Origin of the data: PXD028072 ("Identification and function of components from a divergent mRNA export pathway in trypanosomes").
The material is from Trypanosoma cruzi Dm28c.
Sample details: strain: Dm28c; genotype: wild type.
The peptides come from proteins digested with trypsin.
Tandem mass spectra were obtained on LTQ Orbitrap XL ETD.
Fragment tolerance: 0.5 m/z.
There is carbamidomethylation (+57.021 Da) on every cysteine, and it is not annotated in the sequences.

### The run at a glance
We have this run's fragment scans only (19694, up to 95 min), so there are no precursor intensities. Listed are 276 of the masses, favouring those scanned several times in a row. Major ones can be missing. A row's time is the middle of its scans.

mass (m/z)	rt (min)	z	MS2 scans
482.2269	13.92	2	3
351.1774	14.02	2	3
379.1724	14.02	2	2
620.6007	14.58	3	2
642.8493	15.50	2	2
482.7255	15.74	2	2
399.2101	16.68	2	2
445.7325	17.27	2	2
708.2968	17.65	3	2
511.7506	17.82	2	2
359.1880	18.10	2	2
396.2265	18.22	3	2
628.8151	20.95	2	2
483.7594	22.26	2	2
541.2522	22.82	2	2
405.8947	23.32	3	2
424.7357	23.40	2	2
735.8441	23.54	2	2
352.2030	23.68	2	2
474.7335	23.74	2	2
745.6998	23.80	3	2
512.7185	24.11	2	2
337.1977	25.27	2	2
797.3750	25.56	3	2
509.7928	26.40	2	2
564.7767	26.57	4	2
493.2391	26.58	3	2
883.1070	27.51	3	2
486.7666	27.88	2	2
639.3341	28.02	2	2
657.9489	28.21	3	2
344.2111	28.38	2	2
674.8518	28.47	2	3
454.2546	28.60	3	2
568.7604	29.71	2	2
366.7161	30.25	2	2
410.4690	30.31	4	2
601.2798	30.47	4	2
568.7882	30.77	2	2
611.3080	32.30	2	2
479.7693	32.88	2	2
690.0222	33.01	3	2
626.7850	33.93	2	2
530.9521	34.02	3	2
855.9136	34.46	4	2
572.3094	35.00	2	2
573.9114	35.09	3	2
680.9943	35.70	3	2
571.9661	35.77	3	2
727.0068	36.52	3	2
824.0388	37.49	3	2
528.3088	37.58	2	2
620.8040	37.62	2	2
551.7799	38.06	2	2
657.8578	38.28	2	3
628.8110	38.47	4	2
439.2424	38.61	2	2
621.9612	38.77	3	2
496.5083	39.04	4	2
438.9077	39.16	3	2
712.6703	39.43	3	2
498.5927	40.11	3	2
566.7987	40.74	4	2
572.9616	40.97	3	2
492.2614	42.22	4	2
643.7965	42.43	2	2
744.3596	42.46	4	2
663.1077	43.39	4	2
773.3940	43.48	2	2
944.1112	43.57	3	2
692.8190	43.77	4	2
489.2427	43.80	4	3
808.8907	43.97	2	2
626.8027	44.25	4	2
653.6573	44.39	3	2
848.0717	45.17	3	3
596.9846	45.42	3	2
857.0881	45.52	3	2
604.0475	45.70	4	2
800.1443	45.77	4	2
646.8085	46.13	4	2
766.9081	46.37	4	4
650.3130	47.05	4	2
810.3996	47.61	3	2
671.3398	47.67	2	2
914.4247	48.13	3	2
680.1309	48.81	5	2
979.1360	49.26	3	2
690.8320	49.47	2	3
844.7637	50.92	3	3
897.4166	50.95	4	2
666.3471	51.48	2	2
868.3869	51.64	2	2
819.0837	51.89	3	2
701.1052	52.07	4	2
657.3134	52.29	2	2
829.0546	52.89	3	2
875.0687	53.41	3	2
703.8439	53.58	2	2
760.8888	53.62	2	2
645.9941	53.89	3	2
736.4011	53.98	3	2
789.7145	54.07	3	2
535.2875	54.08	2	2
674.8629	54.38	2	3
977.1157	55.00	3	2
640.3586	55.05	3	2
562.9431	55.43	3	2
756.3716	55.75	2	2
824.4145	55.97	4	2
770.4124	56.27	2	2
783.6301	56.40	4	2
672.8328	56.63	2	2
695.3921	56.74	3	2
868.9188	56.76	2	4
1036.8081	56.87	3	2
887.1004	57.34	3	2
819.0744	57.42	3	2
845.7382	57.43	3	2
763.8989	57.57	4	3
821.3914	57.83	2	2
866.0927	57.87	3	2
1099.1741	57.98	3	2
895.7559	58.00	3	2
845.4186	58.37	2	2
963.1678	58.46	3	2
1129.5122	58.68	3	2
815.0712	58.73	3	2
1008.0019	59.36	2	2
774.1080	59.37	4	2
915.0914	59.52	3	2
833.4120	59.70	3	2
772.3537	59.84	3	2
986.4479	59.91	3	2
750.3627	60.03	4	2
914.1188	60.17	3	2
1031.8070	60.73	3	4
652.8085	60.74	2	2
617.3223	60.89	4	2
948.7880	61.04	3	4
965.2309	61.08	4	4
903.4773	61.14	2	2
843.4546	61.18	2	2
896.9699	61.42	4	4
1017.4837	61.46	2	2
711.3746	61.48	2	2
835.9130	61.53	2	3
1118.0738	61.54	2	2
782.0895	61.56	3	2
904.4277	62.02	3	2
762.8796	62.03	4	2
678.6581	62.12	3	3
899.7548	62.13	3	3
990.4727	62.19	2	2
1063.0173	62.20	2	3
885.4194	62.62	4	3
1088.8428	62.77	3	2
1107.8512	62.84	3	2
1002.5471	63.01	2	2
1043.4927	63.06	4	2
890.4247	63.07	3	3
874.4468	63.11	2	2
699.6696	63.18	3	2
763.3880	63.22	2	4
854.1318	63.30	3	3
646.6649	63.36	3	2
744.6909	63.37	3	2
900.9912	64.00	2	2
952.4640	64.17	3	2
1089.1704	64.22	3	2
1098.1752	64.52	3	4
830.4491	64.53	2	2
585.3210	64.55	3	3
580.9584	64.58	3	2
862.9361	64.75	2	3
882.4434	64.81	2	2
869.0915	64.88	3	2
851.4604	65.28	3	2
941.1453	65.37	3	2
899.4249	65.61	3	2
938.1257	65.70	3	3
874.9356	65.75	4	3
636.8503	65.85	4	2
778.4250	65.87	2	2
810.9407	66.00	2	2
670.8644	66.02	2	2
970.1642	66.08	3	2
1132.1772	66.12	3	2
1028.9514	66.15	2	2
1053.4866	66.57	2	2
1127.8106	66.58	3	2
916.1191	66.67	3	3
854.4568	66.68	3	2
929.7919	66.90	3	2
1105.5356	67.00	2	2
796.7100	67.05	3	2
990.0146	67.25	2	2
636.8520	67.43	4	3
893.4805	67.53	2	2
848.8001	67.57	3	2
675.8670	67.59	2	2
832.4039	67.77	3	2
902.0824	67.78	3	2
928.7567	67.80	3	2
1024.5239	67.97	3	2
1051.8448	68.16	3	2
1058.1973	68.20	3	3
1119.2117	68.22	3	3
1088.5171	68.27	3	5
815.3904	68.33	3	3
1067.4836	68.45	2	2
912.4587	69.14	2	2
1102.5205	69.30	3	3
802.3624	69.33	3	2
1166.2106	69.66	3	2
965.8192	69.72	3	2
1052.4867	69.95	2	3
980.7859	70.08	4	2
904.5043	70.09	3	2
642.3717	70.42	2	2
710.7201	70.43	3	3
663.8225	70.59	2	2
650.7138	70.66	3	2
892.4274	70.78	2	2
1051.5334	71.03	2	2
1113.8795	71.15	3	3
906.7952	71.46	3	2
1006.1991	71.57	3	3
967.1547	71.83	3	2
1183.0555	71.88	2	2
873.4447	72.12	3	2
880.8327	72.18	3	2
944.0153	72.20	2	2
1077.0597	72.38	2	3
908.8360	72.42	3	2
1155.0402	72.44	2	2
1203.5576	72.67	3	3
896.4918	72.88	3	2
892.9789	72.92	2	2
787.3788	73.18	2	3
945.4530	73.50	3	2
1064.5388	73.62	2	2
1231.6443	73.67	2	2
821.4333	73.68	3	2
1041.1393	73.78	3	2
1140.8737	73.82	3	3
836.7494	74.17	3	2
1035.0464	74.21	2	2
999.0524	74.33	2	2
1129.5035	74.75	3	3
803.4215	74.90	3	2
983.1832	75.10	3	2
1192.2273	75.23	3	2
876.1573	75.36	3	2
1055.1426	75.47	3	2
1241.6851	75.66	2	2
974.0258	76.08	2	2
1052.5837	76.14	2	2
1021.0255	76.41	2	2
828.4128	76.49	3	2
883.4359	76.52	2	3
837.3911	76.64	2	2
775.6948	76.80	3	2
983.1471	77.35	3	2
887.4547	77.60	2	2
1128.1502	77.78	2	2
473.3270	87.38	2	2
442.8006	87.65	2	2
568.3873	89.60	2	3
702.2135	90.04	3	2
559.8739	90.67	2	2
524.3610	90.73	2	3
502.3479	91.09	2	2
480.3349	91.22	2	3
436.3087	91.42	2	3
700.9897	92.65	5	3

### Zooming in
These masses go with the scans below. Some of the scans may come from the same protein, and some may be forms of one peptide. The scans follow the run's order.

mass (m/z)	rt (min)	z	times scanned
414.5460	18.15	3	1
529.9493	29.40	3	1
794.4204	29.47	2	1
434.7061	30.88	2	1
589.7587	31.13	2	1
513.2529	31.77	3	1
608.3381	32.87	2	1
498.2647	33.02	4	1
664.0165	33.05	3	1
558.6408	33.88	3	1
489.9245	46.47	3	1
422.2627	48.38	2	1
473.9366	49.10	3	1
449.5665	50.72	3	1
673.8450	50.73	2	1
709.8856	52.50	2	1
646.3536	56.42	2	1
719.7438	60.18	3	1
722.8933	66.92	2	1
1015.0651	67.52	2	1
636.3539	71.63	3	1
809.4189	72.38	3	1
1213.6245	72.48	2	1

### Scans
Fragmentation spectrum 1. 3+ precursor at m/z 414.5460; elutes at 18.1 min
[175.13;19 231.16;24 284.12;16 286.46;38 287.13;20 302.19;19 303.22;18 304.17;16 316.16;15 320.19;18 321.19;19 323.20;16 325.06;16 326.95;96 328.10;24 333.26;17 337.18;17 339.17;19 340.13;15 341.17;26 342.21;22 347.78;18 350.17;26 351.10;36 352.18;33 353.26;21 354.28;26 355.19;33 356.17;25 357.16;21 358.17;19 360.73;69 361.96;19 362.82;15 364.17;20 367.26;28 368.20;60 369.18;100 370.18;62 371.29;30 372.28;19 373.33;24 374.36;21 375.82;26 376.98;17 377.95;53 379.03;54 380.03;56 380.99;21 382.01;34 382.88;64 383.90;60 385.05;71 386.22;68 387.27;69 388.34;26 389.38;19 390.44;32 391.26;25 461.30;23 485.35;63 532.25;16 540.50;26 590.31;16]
Assigned peaks: 175.13: y1, 326.95: b6^2, 461.30: y4, 485.35: y8^2, 590.31: y5
Best candidate: GSQHLEEGTKR
Confidence: highly likely
Lower-ranked matches: none close
Source protein: Eukaryotic translation initiation factor 3 subunit a (TCDM_08229, V5D8P7)

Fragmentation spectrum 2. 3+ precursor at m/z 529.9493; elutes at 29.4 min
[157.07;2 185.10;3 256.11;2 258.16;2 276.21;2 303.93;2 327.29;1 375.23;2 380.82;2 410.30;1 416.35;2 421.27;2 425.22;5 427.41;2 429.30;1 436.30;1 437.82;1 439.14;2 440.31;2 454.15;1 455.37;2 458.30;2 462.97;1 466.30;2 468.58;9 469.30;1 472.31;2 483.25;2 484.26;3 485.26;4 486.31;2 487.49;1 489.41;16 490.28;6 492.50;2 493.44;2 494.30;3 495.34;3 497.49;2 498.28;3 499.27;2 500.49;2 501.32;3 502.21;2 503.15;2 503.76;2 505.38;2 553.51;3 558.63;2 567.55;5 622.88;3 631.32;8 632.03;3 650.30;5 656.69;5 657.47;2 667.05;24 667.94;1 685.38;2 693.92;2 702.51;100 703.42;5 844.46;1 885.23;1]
Assigned peaks: 157.07: a2, 185.10: b2, 276.21: y2, 468.58: y14^3, 501.32: y4-H2O, 567.55: y11^2, 631.32: y12^2, 667.05: y13^2, 702.51: y14^2
Best candidate: ALAAQQASLGSAKDEK
Confidence: highly likely
Lower-ranked matches: none close
Source protein: Putative ATP synthase, epsilon chain (C4B63_18g171, A0A2V2VK02)

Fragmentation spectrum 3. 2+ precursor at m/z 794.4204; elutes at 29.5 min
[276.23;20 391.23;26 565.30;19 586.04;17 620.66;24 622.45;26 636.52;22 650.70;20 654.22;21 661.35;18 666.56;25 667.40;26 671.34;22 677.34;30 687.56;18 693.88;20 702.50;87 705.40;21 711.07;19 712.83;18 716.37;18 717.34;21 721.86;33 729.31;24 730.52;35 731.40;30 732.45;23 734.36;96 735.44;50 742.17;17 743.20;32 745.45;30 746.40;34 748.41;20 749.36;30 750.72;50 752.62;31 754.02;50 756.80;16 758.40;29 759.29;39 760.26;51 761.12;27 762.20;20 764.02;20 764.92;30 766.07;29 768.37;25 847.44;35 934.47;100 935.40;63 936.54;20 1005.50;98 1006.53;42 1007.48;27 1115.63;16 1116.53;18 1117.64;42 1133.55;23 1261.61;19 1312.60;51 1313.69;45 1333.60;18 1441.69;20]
Assigned peaks: 276.23: y2, 391.23: y3, 565.30: b6-H2O, 622.45: y12-H2O^2, 654.22: b7, 677.34: y6, 702.50: y14^2, 716.37: y7-H2O, 717.34: y7-NH3, 734.36: y7, 735.44: y7 isotope, 759.29: y15^2, 847.44: y8, 934.47: y9, 935.40: y9 isotope, 1005.50: y10, 1006.53: y10 isotope, 1116.53: y11-NH3, 1133.55: y11, 1261.61: y12, 1312.60: b14, 1313.69: b14 isotope, 1441.69: b15
Best candidate: ALAAQQASLGSAKDEK
Confidence: almost certain
Lower-ranked matches: none close
Source protein: Putative ATP synthase, epsilon chain (C4B63_18g171, A0A2V2VK02)

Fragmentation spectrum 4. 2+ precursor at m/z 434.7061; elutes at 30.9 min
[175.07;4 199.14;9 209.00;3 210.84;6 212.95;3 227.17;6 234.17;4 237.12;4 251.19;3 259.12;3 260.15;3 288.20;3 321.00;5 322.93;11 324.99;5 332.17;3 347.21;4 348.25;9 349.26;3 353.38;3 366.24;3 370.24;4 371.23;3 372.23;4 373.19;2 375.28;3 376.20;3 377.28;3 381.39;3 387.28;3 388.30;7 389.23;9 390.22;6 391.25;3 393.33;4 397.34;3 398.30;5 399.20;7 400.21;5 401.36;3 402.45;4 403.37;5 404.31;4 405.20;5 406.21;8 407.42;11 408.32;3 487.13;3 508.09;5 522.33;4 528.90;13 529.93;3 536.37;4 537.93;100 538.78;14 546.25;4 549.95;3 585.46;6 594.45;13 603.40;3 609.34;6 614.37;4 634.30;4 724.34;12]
Assigned peaks: 347.21: b4, 522.33: y4, 609.34: y5, 724.34: y6
Best candidate: GSDSVFEK
Confidence: highly likely
Lower-ranked matches: none close
Source protein: Eukaryotic translation initiation factor 3 subunit a (TCDM_08229, V5D8P7)

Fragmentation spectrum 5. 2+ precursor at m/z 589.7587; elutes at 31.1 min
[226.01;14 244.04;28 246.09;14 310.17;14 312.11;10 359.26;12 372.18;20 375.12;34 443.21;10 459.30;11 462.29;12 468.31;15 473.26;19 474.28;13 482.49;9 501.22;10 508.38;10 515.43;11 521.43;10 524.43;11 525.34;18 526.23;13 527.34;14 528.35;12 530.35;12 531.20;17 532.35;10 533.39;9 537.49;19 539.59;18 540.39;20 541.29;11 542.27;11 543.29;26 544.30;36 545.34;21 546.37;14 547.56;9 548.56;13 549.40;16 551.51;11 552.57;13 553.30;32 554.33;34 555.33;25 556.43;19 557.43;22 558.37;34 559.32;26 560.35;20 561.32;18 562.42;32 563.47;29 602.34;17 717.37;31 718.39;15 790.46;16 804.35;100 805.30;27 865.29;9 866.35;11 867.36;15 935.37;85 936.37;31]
Assigned peaks: 226.01: b2-H2O, 244.04: b2, 246.09: y2, 359.26: y3, 375.12: b3, 462.29: b4, 468.31: y8^2, 473.26: y4, 602.34: y5, 717.37: y6, 718.39: y6 isotope, 804.35: y7, 805.30: y7 isotope, 935.37: y8, 936.37: y8 isotope
Best candidate: NEMSDENIAR
Confidence: almost certain
Lower-ranked matches: none close
Source protein: Eukaryotic translation initiation factor 3 subunit a (TCDM_08229, V5D8P7)

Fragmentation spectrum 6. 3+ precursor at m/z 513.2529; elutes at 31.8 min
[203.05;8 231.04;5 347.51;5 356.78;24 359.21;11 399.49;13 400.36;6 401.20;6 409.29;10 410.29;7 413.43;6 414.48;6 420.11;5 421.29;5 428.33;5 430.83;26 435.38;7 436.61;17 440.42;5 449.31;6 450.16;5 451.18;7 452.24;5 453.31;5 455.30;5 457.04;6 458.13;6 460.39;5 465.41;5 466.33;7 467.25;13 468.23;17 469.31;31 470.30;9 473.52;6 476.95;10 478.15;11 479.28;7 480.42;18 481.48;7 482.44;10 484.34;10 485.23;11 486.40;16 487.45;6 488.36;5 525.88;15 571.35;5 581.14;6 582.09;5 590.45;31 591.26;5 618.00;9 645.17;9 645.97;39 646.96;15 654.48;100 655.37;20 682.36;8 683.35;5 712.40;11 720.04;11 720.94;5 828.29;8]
Assigned peaks: 203.05: a2, 231.04: b2, 359.21: y3 or b3, 436.61: y11^3, 469.31: y8^2, 480.42: y12^3, 484.34: b8^2, 525.88: y9^2, 571.35: y5, 590.45: y10^2 or b10^2, 654.48: y11^2, 682.36: b12^2, 720.04: y12^2
Best candidate: VMQEITQHPDPSR
Confidence: almost certain
Lower-ranked matches: none close
Source protein: Eukaryotic translation initiation factor 3 subunit a (TCDM_08229, V5D8P7)

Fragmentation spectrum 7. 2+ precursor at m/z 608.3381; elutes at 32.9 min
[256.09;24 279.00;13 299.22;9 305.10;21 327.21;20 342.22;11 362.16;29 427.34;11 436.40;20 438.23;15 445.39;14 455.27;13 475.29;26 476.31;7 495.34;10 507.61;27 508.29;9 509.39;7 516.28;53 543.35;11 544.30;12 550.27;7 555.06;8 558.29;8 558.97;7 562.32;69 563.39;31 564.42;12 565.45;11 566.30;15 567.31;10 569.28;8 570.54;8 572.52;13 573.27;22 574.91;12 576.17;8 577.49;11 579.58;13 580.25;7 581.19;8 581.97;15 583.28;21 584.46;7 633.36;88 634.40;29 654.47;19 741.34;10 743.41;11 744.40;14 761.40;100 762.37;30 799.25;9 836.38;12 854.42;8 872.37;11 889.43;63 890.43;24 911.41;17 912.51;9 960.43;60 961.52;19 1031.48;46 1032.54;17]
Against scan 3, this peptide measures about 372.16 Da lighter. Moved by the same mass: scan 3's y6 to 305.10 (y3 here), y7 to 362.16 (y4 here), y8 to 475.29 (y5 here), y9 to 562.32 (y6 here), y10 to 633.36 (y7 here).
Assigned peaks: 256.09: b3, 299.22: a4, 305.10: y3, 327.21: b4, 362.16: y4, 438.23: b5-NH3, 445.39: y9^2, 455.27: b5, 475.29: y5, 476.31: y5 isotope, 516.28: y11^2, 544.30: y6-H2O, 562.32: y6, 563.39: y6 isotope, 566.30: b6-NH3, 583.28: b6, 584.46: b6 isotope, 633.36: y7, 634.40: y7 isotope, 741.34: b8, 743.41: y8-H2O, 744.40: y8-NH3, 761.40: y8, 762.37: y8 isotope, 836.38: b9-H2O, 854.42: b9, 872.37: y9-NH3, 889.43: y9, 890.43: y9 isotope, 911.41: b10, 912.51: b10 isotope, 960.43: y10, 961.52: y10 isotope, 1031.48: y11, 1032.54: y11 isotope
Best candidate: ALAAQQASLGSAK
Confidence: almost certain
Lower-ranked matches: none close
Source protein: Putative ATP synthase, epsilon chain (C4B63_18g171, A0A2V2VK02)

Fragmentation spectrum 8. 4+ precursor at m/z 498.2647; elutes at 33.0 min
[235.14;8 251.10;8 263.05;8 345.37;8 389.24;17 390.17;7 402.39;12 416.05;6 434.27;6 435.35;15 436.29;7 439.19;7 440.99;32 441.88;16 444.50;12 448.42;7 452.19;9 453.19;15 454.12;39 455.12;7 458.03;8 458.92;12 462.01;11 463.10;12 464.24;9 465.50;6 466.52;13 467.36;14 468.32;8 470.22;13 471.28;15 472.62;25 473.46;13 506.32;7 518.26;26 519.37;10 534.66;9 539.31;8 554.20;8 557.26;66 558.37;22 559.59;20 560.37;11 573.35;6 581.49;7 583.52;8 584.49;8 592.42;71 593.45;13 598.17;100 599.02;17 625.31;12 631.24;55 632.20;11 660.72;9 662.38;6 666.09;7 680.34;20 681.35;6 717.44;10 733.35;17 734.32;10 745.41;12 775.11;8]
Assigned peaks: 389.24: y3, 440.99: y11^3, 454.12: b12^3, 506.32: y8^2, 518.26: y4, 519.37: y4 isotope, 557.26: b5, 558.37: b5 isotope, 592.42: y10^2, 598.17: y15^3, 631.24: y5 or y16^3, 660.72: y11^2, 680.34: b12^2, 717.44: y12^2, 745.41: y6, 775.11: y13^2
Best candidate: VVDKDIHATHENLETLR
Confidence: almost certain
Lower-ranked matches: none close
Source protein: Putative ATP synthase, epsilon chain (C4B63_18g171, A0A2V2VK02)

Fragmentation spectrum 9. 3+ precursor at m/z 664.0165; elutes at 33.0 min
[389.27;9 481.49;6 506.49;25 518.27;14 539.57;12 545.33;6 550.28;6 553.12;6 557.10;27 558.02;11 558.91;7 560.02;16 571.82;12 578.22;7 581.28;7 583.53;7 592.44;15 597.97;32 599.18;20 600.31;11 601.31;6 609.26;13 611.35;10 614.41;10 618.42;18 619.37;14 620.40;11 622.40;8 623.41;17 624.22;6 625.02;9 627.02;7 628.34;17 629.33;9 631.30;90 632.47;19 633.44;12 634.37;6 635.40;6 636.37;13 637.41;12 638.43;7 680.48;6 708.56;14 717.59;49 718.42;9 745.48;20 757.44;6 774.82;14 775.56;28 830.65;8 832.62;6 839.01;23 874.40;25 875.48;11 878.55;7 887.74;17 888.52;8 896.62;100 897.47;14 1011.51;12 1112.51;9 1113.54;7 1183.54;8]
The same neutral mass as scan 8, in a different charge state and at about the same time. Recurring here: scan 8's y3, y4, y6, y8^2, y10^2, y12^2, y13^2 and y15^3.
Assigned peaks: 389.27: y3, 506.49: y8^2, 518.27: y4, 557.10: b5 or y9^2, 592.44: y10^2, 597.97: y15^3, 623.41: b11^2, 631.30: y5, 632.47: y5 isotope, 680.48: b12^2, 717.59: y12^2, 745.48: y6, 774.82: y13^2, 839.01: y14^2, 874.40: y7, 875.48: y7 isotope, 878.55: b8, 896.62: y15^2, 1011.51: y8, 1112.51: y9, 1113.54: y9 isotope, 1183.54: y10
Best candidate: VVDKDIHATHENLETLR
Confidence: almost certain
Lower-ranked matches: none close
Source protein: Putative ATP synthase, epsilon chain (C4B63_18g171, A0A2V2VK02)

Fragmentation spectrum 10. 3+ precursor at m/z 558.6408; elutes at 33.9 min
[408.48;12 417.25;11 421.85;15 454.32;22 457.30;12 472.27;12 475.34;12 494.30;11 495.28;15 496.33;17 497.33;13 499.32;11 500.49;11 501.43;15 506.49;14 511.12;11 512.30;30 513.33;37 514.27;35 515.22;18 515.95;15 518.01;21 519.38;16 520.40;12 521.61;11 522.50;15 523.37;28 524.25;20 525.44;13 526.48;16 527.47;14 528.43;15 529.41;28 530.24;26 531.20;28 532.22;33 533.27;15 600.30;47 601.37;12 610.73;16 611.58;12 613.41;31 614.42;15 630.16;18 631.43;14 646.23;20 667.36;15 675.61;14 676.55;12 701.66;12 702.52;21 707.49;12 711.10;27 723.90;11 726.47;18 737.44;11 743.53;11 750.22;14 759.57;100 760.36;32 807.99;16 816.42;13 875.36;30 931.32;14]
Assigned peaks: 454.32: b4, 529.41: y4, 675.61: y12^2, 711.10: y13^2, 743.53: y6, 759.57: y14^2 or b7
Best candidate: RPAEFTGTALTTRPR
Confidence: almost certain
Lower-ranked matches: none close
Source protein: Uncharacterized protein (TCDM_14364, V5BT87)

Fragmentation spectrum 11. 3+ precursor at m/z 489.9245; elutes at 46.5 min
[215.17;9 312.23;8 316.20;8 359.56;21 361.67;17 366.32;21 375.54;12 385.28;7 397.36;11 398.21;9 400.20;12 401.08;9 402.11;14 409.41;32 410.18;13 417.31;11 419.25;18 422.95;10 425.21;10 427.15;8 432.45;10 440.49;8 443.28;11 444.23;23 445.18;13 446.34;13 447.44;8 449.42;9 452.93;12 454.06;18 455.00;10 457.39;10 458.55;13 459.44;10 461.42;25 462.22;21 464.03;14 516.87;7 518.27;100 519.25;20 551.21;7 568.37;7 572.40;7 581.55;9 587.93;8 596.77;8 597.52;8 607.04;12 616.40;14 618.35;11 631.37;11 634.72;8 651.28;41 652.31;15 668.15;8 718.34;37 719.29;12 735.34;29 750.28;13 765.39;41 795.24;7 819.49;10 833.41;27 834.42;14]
Assigned peaks: 409.41: y7^2, 419.25: b8^2, 444.23: y3-NH3, 461.42: y3, 518.27: y4, 519.25: y4 isotope, 568.37: b11^2, 631.37: y5, 651.28: b6, 652.31: b6 isotope, 718.34: y6, 719.29: y6 isotope, 750.28: b7
Best candidate: LHDEGVVSLGQWK
Confidence: almost certain
Lower-ranked matches: none close
Source protein: Putative retrotransposon hot spot protein (RHS,) (C4B63_80g59, A0A2V2UY48)

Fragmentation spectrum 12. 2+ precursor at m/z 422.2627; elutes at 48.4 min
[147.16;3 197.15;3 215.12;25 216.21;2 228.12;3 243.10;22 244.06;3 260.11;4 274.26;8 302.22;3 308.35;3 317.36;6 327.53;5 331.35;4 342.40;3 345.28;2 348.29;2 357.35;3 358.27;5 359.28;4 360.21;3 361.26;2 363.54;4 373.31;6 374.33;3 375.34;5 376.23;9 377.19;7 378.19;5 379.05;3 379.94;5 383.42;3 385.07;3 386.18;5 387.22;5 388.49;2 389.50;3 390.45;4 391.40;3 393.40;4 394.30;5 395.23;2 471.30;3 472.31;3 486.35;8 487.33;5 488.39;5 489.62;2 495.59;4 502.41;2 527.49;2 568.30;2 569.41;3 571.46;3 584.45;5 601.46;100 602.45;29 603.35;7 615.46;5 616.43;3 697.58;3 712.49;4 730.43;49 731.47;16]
Assigned peaks: 147.16: y1, 215.12: a2, 243.10: b2, 358.27: b3, 373.31: y3, 471.30: b4, 486.35: y4, 601.46: y5, 602.45: y5 isotope, 712.49: y6-H2O, 730.43: y6, 731.47: y6 isotope
Best candidate: IEDLLLK
Confidence: almost certain
Lower-ranked matches: none close
Source protein: Putative retrotransposon hot spot protein (RHS,) (C4B63_80g59, A0A2V2UY48)

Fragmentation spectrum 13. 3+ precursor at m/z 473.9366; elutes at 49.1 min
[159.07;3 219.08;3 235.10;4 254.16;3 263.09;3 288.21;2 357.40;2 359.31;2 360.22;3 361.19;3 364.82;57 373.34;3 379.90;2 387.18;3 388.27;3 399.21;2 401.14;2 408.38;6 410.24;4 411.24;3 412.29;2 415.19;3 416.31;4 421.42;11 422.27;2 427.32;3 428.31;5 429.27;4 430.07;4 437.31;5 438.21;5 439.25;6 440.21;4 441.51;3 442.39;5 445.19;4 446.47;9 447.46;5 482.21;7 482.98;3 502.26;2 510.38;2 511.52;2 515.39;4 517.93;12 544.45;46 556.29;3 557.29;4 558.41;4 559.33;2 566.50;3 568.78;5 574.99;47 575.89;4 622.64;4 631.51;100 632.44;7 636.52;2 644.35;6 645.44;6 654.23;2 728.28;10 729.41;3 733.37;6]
Assigned peaks: 159.07: b2, 416.31: y3, 421.42: y11^3, 446.47: y7^2, 515.39: y4, 517.93: y9^2, 574.99: y10^2, 631.51: y11^2, 644.35: y5, 728.28: y6-NH3, 729.41: y6-NH3 isotope
Best candidate: GTLNAAFTEVLRK
Confidence: almost certain
Lower-ranked matches: none close
Source protein: Putative retrotransposon hot spot protein (RHS,) (C4B63_80g59, A0A2V2UY48)

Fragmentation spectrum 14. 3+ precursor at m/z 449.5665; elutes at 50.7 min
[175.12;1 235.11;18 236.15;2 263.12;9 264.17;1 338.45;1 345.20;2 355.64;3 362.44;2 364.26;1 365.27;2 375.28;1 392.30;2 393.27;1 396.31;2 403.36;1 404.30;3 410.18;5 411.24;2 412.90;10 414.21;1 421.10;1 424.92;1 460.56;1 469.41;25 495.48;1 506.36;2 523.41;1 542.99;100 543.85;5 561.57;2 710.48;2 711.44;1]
Assigned peaks: 235.11: a2, 263.12: b2, 355.64: y6^2, 392.30: b3-H2O, 410.18: b3, 412.90: y7^2, 469.41: y8^2, 542.99: y9^2, 710.48: y6, 711.44: y6 isotope
Best candidate: DFFINPTSHIR
Confidence: almost certain
Lower-ranked matches: none close
Source protein: Putative retrotransposon hot spot protein (RHS,) (C4B63_80g59, A0A2V2UY48)

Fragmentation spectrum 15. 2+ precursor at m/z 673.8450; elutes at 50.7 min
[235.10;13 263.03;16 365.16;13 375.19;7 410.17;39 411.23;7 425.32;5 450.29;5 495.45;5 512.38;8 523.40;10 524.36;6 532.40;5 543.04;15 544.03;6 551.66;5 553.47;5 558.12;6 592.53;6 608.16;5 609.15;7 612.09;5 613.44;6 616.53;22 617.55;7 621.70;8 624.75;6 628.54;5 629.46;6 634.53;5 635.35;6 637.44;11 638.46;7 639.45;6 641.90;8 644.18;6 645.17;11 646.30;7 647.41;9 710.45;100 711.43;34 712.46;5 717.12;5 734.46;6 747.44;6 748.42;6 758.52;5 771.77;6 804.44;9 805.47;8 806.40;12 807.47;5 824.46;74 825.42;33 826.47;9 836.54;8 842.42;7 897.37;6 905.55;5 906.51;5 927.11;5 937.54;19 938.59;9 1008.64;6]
Same neutral mass as scan 14, at another charge and at about the same time. Shared peaks include scan 14's b2, b3, y6 and y9^2.
Assigned peaks: 235.10: a2, 263.03: b2, 410.17: b3, 411.23: b3 isotope, 425.32: y3, 512.38: y4, 523.40: b4, 543.04: y9^2, 613.44: y5, 616.53: y10^2, 637.44: b5, 710.45: y6, 711.43: y6 isotope, 734.46: b6, 806.40: y7-H2O, 824.46: y7, 825.42: y7 isotope, 937.54: y8, 938.59: y8 isotope
Best candidate: DFFINPTSHIR
Confidence: almost certain
Lower-ranked matches: none close
Source protein: Putative retrotransposon hot spot protein (RHS,) (C4B63_80g59, A0A2V2UY48)

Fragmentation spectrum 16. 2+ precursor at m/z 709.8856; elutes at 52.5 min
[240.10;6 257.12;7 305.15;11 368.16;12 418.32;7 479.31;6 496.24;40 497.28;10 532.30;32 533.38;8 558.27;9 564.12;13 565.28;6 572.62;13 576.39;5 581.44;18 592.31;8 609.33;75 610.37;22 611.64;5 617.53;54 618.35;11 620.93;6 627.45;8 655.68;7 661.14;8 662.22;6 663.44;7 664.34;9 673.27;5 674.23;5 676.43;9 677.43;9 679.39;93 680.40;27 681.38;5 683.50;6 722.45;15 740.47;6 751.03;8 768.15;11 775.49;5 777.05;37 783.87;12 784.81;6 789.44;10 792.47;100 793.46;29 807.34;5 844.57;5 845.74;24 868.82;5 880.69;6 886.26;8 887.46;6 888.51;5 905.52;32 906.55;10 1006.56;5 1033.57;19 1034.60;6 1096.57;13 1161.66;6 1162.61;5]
Assigned peaks: 240.10: b2-H2O, 305.15: y3, 368.16: b3-H2O, 418.32: y4, 496.24: b4-H2O, 532.30: y5, 533.38: y5 isotope, 581.44: y10^2, 609.33: b5-H2O, 610.37: b5-H2O isotope, 627.45: b5, 679.39: y6, 680.40: y6 isotope, 722.45: b6-H2O, 740.47: b6, 775.49: y7-NH3, 792.47: y7, 793.46: y7 isotope, 905.52: y8, 906.55: y8 isotope, 1033.57: y9, 1034.60: y9 isotope, 1096.57: b9-H2O, 1161.66: y10, 1162.61: y10 isotope
Best candidate: EQQQIIFNLSAK
Confidence: almost certain
Lower-ranked matches: none close
Source protein: Putative retrotransposon hot spot protein (RHS,) (C4B63_80g59, A0A2V2UY48)

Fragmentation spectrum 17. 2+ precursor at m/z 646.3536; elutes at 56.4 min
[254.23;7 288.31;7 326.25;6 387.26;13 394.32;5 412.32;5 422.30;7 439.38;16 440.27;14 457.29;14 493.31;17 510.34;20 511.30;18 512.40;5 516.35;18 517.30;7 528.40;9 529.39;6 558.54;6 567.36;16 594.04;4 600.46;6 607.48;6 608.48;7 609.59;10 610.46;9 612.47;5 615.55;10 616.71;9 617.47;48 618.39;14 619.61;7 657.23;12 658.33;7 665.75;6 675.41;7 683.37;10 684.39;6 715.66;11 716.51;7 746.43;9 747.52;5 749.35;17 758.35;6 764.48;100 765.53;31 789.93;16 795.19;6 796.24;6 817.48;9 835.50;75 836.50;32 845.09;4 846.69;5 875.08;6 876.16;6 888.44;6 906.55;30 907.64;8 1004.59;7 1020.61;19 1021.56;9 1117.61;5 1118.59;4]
Compared with scan 13, the neutral mass is about 128.10 Da lighter. Moved by the same mass, divided by the ion's charge: scan 13's y3 to 288.31 (y2 here), y4 to 387.26 (y3 here), y5 to 516.35 (y4 here), y11^2 to 567.36 (y10^2 here).
Assigned peaks: 254.23: b3-H2O, 288.31: y2, 387.26: y3, 439.38: b5-H2O, 457.29: b5, 510.34: b6-H2O, 516.35: y4, 517.30: y4 isotope, 528.40: b6, 567.36: y10^2, 600.46: y5-NH3, 617.47: y5, 618.39: y5 isotope, 675.41: b7, 746.43: y6-H2O, 758.35: b8-H2O, 764.48: y6, 765.53: y6 isotope, 817.48: y7-H2O, 835.50: y7, 836.50: y7 isotope, 906.55: y8, 907.64: y8 isotope, 1004.59: b10, 1020.61: y9, 1021.56: y9 isotope, 1117.61: b11, 1118.59: b11 isotope
Best candidate: GTLNAAFTEVLR
Confidence: almost certain
Lower-ranked matches: none close
Source protein: Putative retrotransposon hot spot protein (RHS,) (C4B63_80g59, A0A2V2UY48)

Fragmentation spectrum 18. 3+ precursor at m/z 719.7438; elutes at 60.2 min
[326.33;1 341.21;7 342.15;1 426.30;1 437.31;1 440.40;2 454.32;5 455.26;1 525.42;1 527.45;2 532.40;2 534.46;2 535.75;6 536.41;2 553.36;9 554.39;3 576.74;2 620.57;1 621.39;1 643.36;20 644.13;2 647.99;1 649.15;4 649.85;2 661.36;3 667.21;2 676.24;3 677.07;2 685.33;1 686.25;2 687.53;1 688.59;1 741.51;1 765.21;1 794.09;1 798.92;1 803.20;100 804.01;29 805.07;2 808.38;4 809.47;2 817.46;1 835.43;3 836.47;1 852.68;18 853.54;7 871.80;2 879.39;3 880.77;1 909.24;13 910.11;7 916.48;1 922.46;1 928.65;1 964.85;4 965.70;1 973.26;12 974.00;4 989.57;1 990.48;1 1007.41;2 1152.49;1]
Assigned peaks: 341.21: b3, 454.32: b4, 455.26: b4 isotope, 535.75: y15^3, 536.41: b5-NH3, 553.36: b5, 554.39: b5 isotope, 643.36: y18-H2O^3 or y18-NH3^3, 661.36: y12-H2O^2, 803.20: y15^2, 852.68: y16^2, 879.39: y8-H2O, 909.24: y17^2, 973.26: y18^2
Best candidate: IVQLVPAPLTVEFTDGTTKK
Confidence: highly likely
Lower-ranked matches: none close
Source protein: Putative ATP synthase, epsilon chain (C4B63_18g171, A0A2V2VK02)

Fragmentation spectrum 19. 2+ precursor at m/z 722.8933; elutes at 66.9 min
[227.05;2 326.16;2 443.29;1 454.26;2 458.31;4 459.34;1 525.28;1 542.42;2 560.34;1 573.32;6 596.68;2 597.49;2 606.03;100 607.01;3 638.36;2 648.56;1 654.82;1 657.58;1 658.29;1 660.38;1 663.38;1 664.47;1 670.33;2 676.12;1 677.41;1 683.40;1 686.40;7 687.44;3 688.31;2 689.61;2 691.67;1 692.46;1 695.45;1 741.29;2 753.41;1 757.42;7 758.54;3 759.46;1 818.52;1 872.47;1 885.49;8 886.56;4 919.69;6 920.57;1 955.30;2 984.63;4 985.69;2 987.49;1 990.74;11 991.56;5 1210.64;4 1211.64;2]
Assigned peaks: 458.31: y4, 459.34: y4 isotope, 573.32: y5, 606.03: y11^2, 686.40: y6, 687.44: y6 isotope, 688.31: b6, 741.29: b7-H2O, 757.42: y7, 758.54: y7 isotope, 885.49: y8, 886.56: y8 isotope, 984.63: y9, 985.69: y9 isotope, 1210.64: y11, 1211.64: y11 isotope
Best candidate: SFPEVQALDGLLR
Confidence: almost certain
Lower-ranked matches: none close
Source protein: Eukaryotic translation initiation factor 3 subunit a (TCDM_08229, V5D8P7)

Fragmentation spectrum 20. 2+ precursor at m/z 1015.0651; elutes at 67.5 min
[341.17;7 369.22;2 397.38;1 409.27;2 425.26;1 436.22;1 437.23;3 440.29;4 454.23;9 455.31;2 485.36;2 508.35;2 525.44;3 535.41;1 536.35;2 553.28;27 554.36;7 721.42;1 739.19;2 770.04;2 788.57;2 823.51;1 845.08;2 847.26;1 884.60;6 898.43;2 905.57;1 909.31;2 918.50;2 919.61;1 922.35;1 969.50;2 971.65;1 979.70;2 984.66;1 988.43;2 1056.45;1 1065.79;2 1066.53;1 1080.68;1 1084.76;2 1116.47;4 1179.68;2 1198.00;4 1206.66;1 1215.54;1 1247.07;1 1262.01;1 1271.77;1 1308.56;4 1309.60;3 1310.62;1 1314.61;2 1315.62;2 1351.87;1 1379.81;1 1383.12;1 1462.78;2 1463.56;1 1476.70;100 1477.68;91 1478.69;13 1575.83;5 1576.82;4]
Relative to scan 18, this peptide measures about 128.09 Da lighter. Recurring here: that scan's b3, b4 and b5. Shifted by that mass, divided by the ion's charge: scan 18's y17^2 to 845.08 (y16^2 here).
Assigned peaks: 341.17: b3, 437.23: b4-NH3, 454.23: b4, 455.31: b4 isotope, 525.44: a5, 536.35: b5-NH3, 553.28: b5, 554.36: b5 isotope, 845.08: y16^2, 898.43: y8, 1308.56: y12, 1309.60: y12 isotope, 1476.70: y14, 1477.68: y14 isotope, 1575.83: y15, 1576.82: y15 isotope
Best candidate: IVQLVPAPLTVEFTDGTTK
Confidence: highly likely
Lower-ranked matches: none close
Source protein: Putative ATP synthase, epsilon chain (C4B63_18g171, A0A2V2VK02)

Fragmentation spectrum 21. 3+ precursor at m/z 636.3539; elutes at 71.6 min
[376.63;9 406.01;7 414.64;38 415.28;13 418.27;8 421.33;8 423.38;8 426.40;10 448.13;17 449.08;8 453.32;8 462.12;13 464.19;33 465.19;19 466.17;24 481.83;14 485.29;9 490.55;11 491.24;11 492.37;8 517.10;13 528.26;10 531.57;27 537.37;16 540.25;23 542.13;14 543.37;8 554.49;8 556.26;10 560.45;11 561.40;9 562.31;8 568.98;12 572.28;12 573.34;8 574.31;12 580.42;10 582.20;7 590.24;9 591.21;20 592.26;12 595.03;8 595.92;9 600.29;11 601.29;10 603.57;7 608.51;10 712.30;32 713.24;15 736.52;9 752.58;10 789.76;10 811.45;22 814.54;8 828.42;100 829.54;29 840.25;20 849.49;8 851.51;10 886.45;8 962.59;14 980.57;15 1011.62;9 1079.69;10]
Assigned peaks: 414.64: y7^2, 418.27: y3, 464.19: y8^2, 517.10: y4, 540.25: b10^2, 600.29: y5-H2O, 811.45: y7-NH3, 828.42: y7, 829.54: y7 isotope, 840.25: y15^2, 980.57: b9, 1079.69: b10
Best candidate: EVPDEALLLVPLTVNER
Confidence: highly likely
Lower-ranked matches: none close
Source protein: Uncharacterized protein (TCDM_08505, V5BC53)

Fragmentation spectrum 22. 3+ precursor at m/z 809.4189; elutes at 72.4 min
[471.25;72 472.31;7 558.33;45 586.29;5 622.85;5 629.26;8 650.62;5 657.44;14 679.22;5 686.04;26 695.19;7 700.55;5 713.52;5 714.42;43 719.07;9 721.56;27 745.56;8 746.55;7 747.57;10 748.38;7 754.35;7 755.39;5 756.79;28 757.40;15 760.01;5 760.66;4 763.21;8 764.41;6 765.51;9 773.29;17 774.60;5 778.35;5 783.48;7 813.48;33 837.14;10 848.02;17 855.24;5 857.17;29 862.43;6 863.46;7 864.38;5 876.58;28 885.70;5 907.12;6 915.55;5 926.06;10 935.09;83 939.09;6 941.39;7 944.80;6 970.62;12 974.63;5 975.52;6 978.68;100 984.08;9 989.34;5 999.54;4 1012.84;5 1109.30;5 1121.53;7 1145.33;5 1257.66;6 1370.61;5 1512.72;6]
Assigned peaks: 471.25: y4, 472.31: y4 isotope, 558.33: y5, 629.26: b12^2, 657.44: y6, 686.04: b13^2, 714.42: y7, 721.56: b14^2, 756.79: b15^2, 763.21: y15^2, 773.29: b8, 783.48: y8-H2O, 813.48: b16^2, 848.02: b17-H2O^2, 857.17: b17^2, 876.58: b18-H2O^2, 885.70: b18^2, 926.06: b19-H2O^2, 935.09: b19^2, 978.68: b20^2, 984.08: y19^2, 1257.66: b12, 1370.61: b13, 1512.72: b15
Best candidate: ATGETPSEEELILAALSGVSPAQR
Confidence: highly likely
Lower-ranked matches: none close
Source protein: Eukaryotic translation initiation factor 3 subunit a (TCDM_08229, V5D8P7)

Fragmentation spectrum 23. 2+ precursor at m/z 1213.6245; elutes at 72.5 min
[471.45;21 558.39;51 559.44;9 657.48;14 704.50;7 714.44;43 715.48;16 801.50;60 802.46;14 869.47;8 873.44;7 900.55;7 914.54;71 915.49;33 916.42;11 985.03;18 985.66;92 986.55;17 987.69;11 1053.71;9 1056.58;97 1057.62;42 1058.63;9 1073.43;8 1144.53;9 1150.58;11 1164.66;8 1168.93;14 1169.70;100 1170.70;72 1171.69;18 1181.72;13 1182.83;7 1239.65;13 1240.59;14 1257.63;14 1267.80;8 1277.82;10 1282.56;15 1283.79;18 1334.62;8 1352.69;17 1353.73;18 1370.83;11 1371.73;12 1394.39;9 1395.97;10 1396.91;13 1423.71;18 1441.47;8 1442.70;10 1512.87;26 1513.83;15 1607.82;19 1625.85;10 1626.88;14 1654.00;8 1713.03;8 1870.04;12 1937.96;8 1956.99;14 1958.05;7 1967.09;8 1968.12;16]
Same neutral mass as scan 22, at another charge and at about the same time. The peaks in common include scan 22's b12, b13, b15, y4, y5, y6 and y7.
Assigned peaks: 471.45: y4, 558.39: y5, 559.44: y5 isotope, 657.48: y6, 714.44: y7, 715.48: y7 isotope, 801.50: y8, 802.46: y8 isotope, 914.54: y9, 915.49: y9 isotope, 985.66: y10, 986.55: y10 isotope, 1056.58: y11, 1057.62: y11 isotope, 1144.53: b11, 1169.70: y12, 1170.70: y12 isotope, 1239.65: b12-H2O, 1257.63: b12, 1352.69: b13-H2O, 1370.83: b13, 1395.97: y14, 1423.71: b14-H2O, 1512.87: b15, 1513.83: b15 isotope, 1607.82: b16-H2O, 1625.85: b16, 1654.00: y16, 1713.03: b17, 1870.04: y18, 1937.96: b20-H2O, 1967.09: y19
Best candidate: ATGETPSEEELILAALSGVSPAQR
Confidence: almost certain
Lower-ranked matches: none close
Source protein: Eukaryotic translation initiation factor 3 subunit a (TCDM_08229, V5D8P7)

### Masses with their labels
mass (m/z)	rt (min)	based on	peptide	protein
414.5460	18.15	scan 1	GSQHLEEGTKR	Eukaryotic translation initiation factor 3 subunit a (V5D8P7)
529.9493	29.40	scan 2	ALAAQQASLGSAKDEK	Putative ATP synthase, epsilon chain (A0A2V2VK02)
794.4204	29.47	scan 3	ALAAQQASLGSAKDEK	Putative ATP synthase, epsilon chain (A0A2V2VK02)
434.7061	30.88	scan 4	GSDSVFEK	Eukaryotic translation initiation factor 3 subunit a (V5D8P7)
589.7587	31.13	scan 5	NEMSDENIAR	Eukaryotic translation initiation factor 3 subunit a (V5D8P7)
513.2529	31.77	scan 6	VMQEITQHPDPSR	Eukaryotic translation initiation factor 3 subunit a (V5D8P7)
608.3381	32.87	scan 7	ALAAQQASLGSAK	Putative ATP synthase, epsilon chain (A0A2V2VK02)
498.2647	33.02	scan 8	VVDKDIHATHENLETLR	Putative ATP synthase, epsilon chain (A0A2V2VK02)
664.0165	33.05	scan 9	VVDKDIHATHENLETLR	Putative ATP synthase, epsilon chain (A0A2V2VK02)
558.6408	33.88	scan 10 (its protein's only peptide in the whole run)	RPAEFTGTALTTRPR	Uncharacterized protein (V5BT87) (rests on one peptide)
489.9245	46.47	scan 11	LHDEGVVSLGQWK	Putative retrotransposon hot spot protein (RHS,) (A0A2V2UY48)
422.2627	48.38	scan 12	IEDLLLK	Putative retrotransposon hot spot protein (RHS,) (A0A2V2UY48)
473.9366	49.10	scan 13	GTLNAAFTEVLRK	Putative retrotransposon hot spot protein (RHS,) (A0A2V2UY48)
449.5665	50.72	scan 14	DFFINPTSHIR	Putative retrotransposon hot spot protein (RHS,) (A0A2V2UY48)
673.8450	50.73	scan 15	DFFINPTSHIR	Putative retrotransposon hot spot protein (RHS,) (A0A2V2UY48)
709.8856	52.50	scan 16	EQQQIIFNLSAK	Putative retrotransposon hot spot protein (RHS,) (A0A2V2UY48)
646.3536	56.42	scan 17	GTLNAAFTEVLR	Putative retrotransposon hot spot protein (RHS,) (A0A2V2UY48)
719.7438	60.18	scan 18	IVQLVPAPLTVEFTDGTTKK	Putative ATP synthase, epsilon chain (A0A2V2VK02)
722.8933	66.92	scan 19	SFPEVQALDGLLR	Eukaryotic translation initiation factor 3 subunit a (V5D8P7)
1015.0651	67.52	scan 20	IVQLVPAPLTVEFTDGTTK	Putative ATP synthase, epsilon chain (A0A2V2VK02)
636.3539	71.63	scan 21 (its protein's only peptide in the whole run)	EVPDEALLLVPLTVNER	Uncharacterized protein (V5BC53) (rests on one peptide)
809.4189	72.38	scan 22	ATGETPSEEELILAALSGVSPAQR	Eukaryotic translation initiation factor 3 subunit a (V5D8P7)
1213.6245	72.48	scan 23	ATGETPSEEELILAALSGVSPAQR	Eukaryotic translation initiation factor 3 subunit a (V5D8P7)

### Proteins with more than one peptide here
- Scans 1, 4, 5, 6, 19, 22 and 23: 6 peptides of Eukaryotic translation initiation factor 3 subunit a (TCDM_08229, V5D8P7). These scans cover residues 80-90, 112-135, 275-287, 354-361 and 393-415 of its 762 residues.
- Scans 2, 3, 7, 8, 9, 18 and 20: 5 peptides of Putative ATP synthase, epsilon chain (C4B63_18g171, A0A2V2VK02). These scans cover residues 35-51, 89-108 and 145-160 of its 183 residues.
- Scans 11, 12, 13, 14, 15, 16 and 17: 6 peptides of Putative retrotransposon hot spot protein (RHS,) (C4B63_80g59, A0A2V2UY48). These scans cover residues 183-201, 235-245, 279-291 and 305-317 of its 597 residues.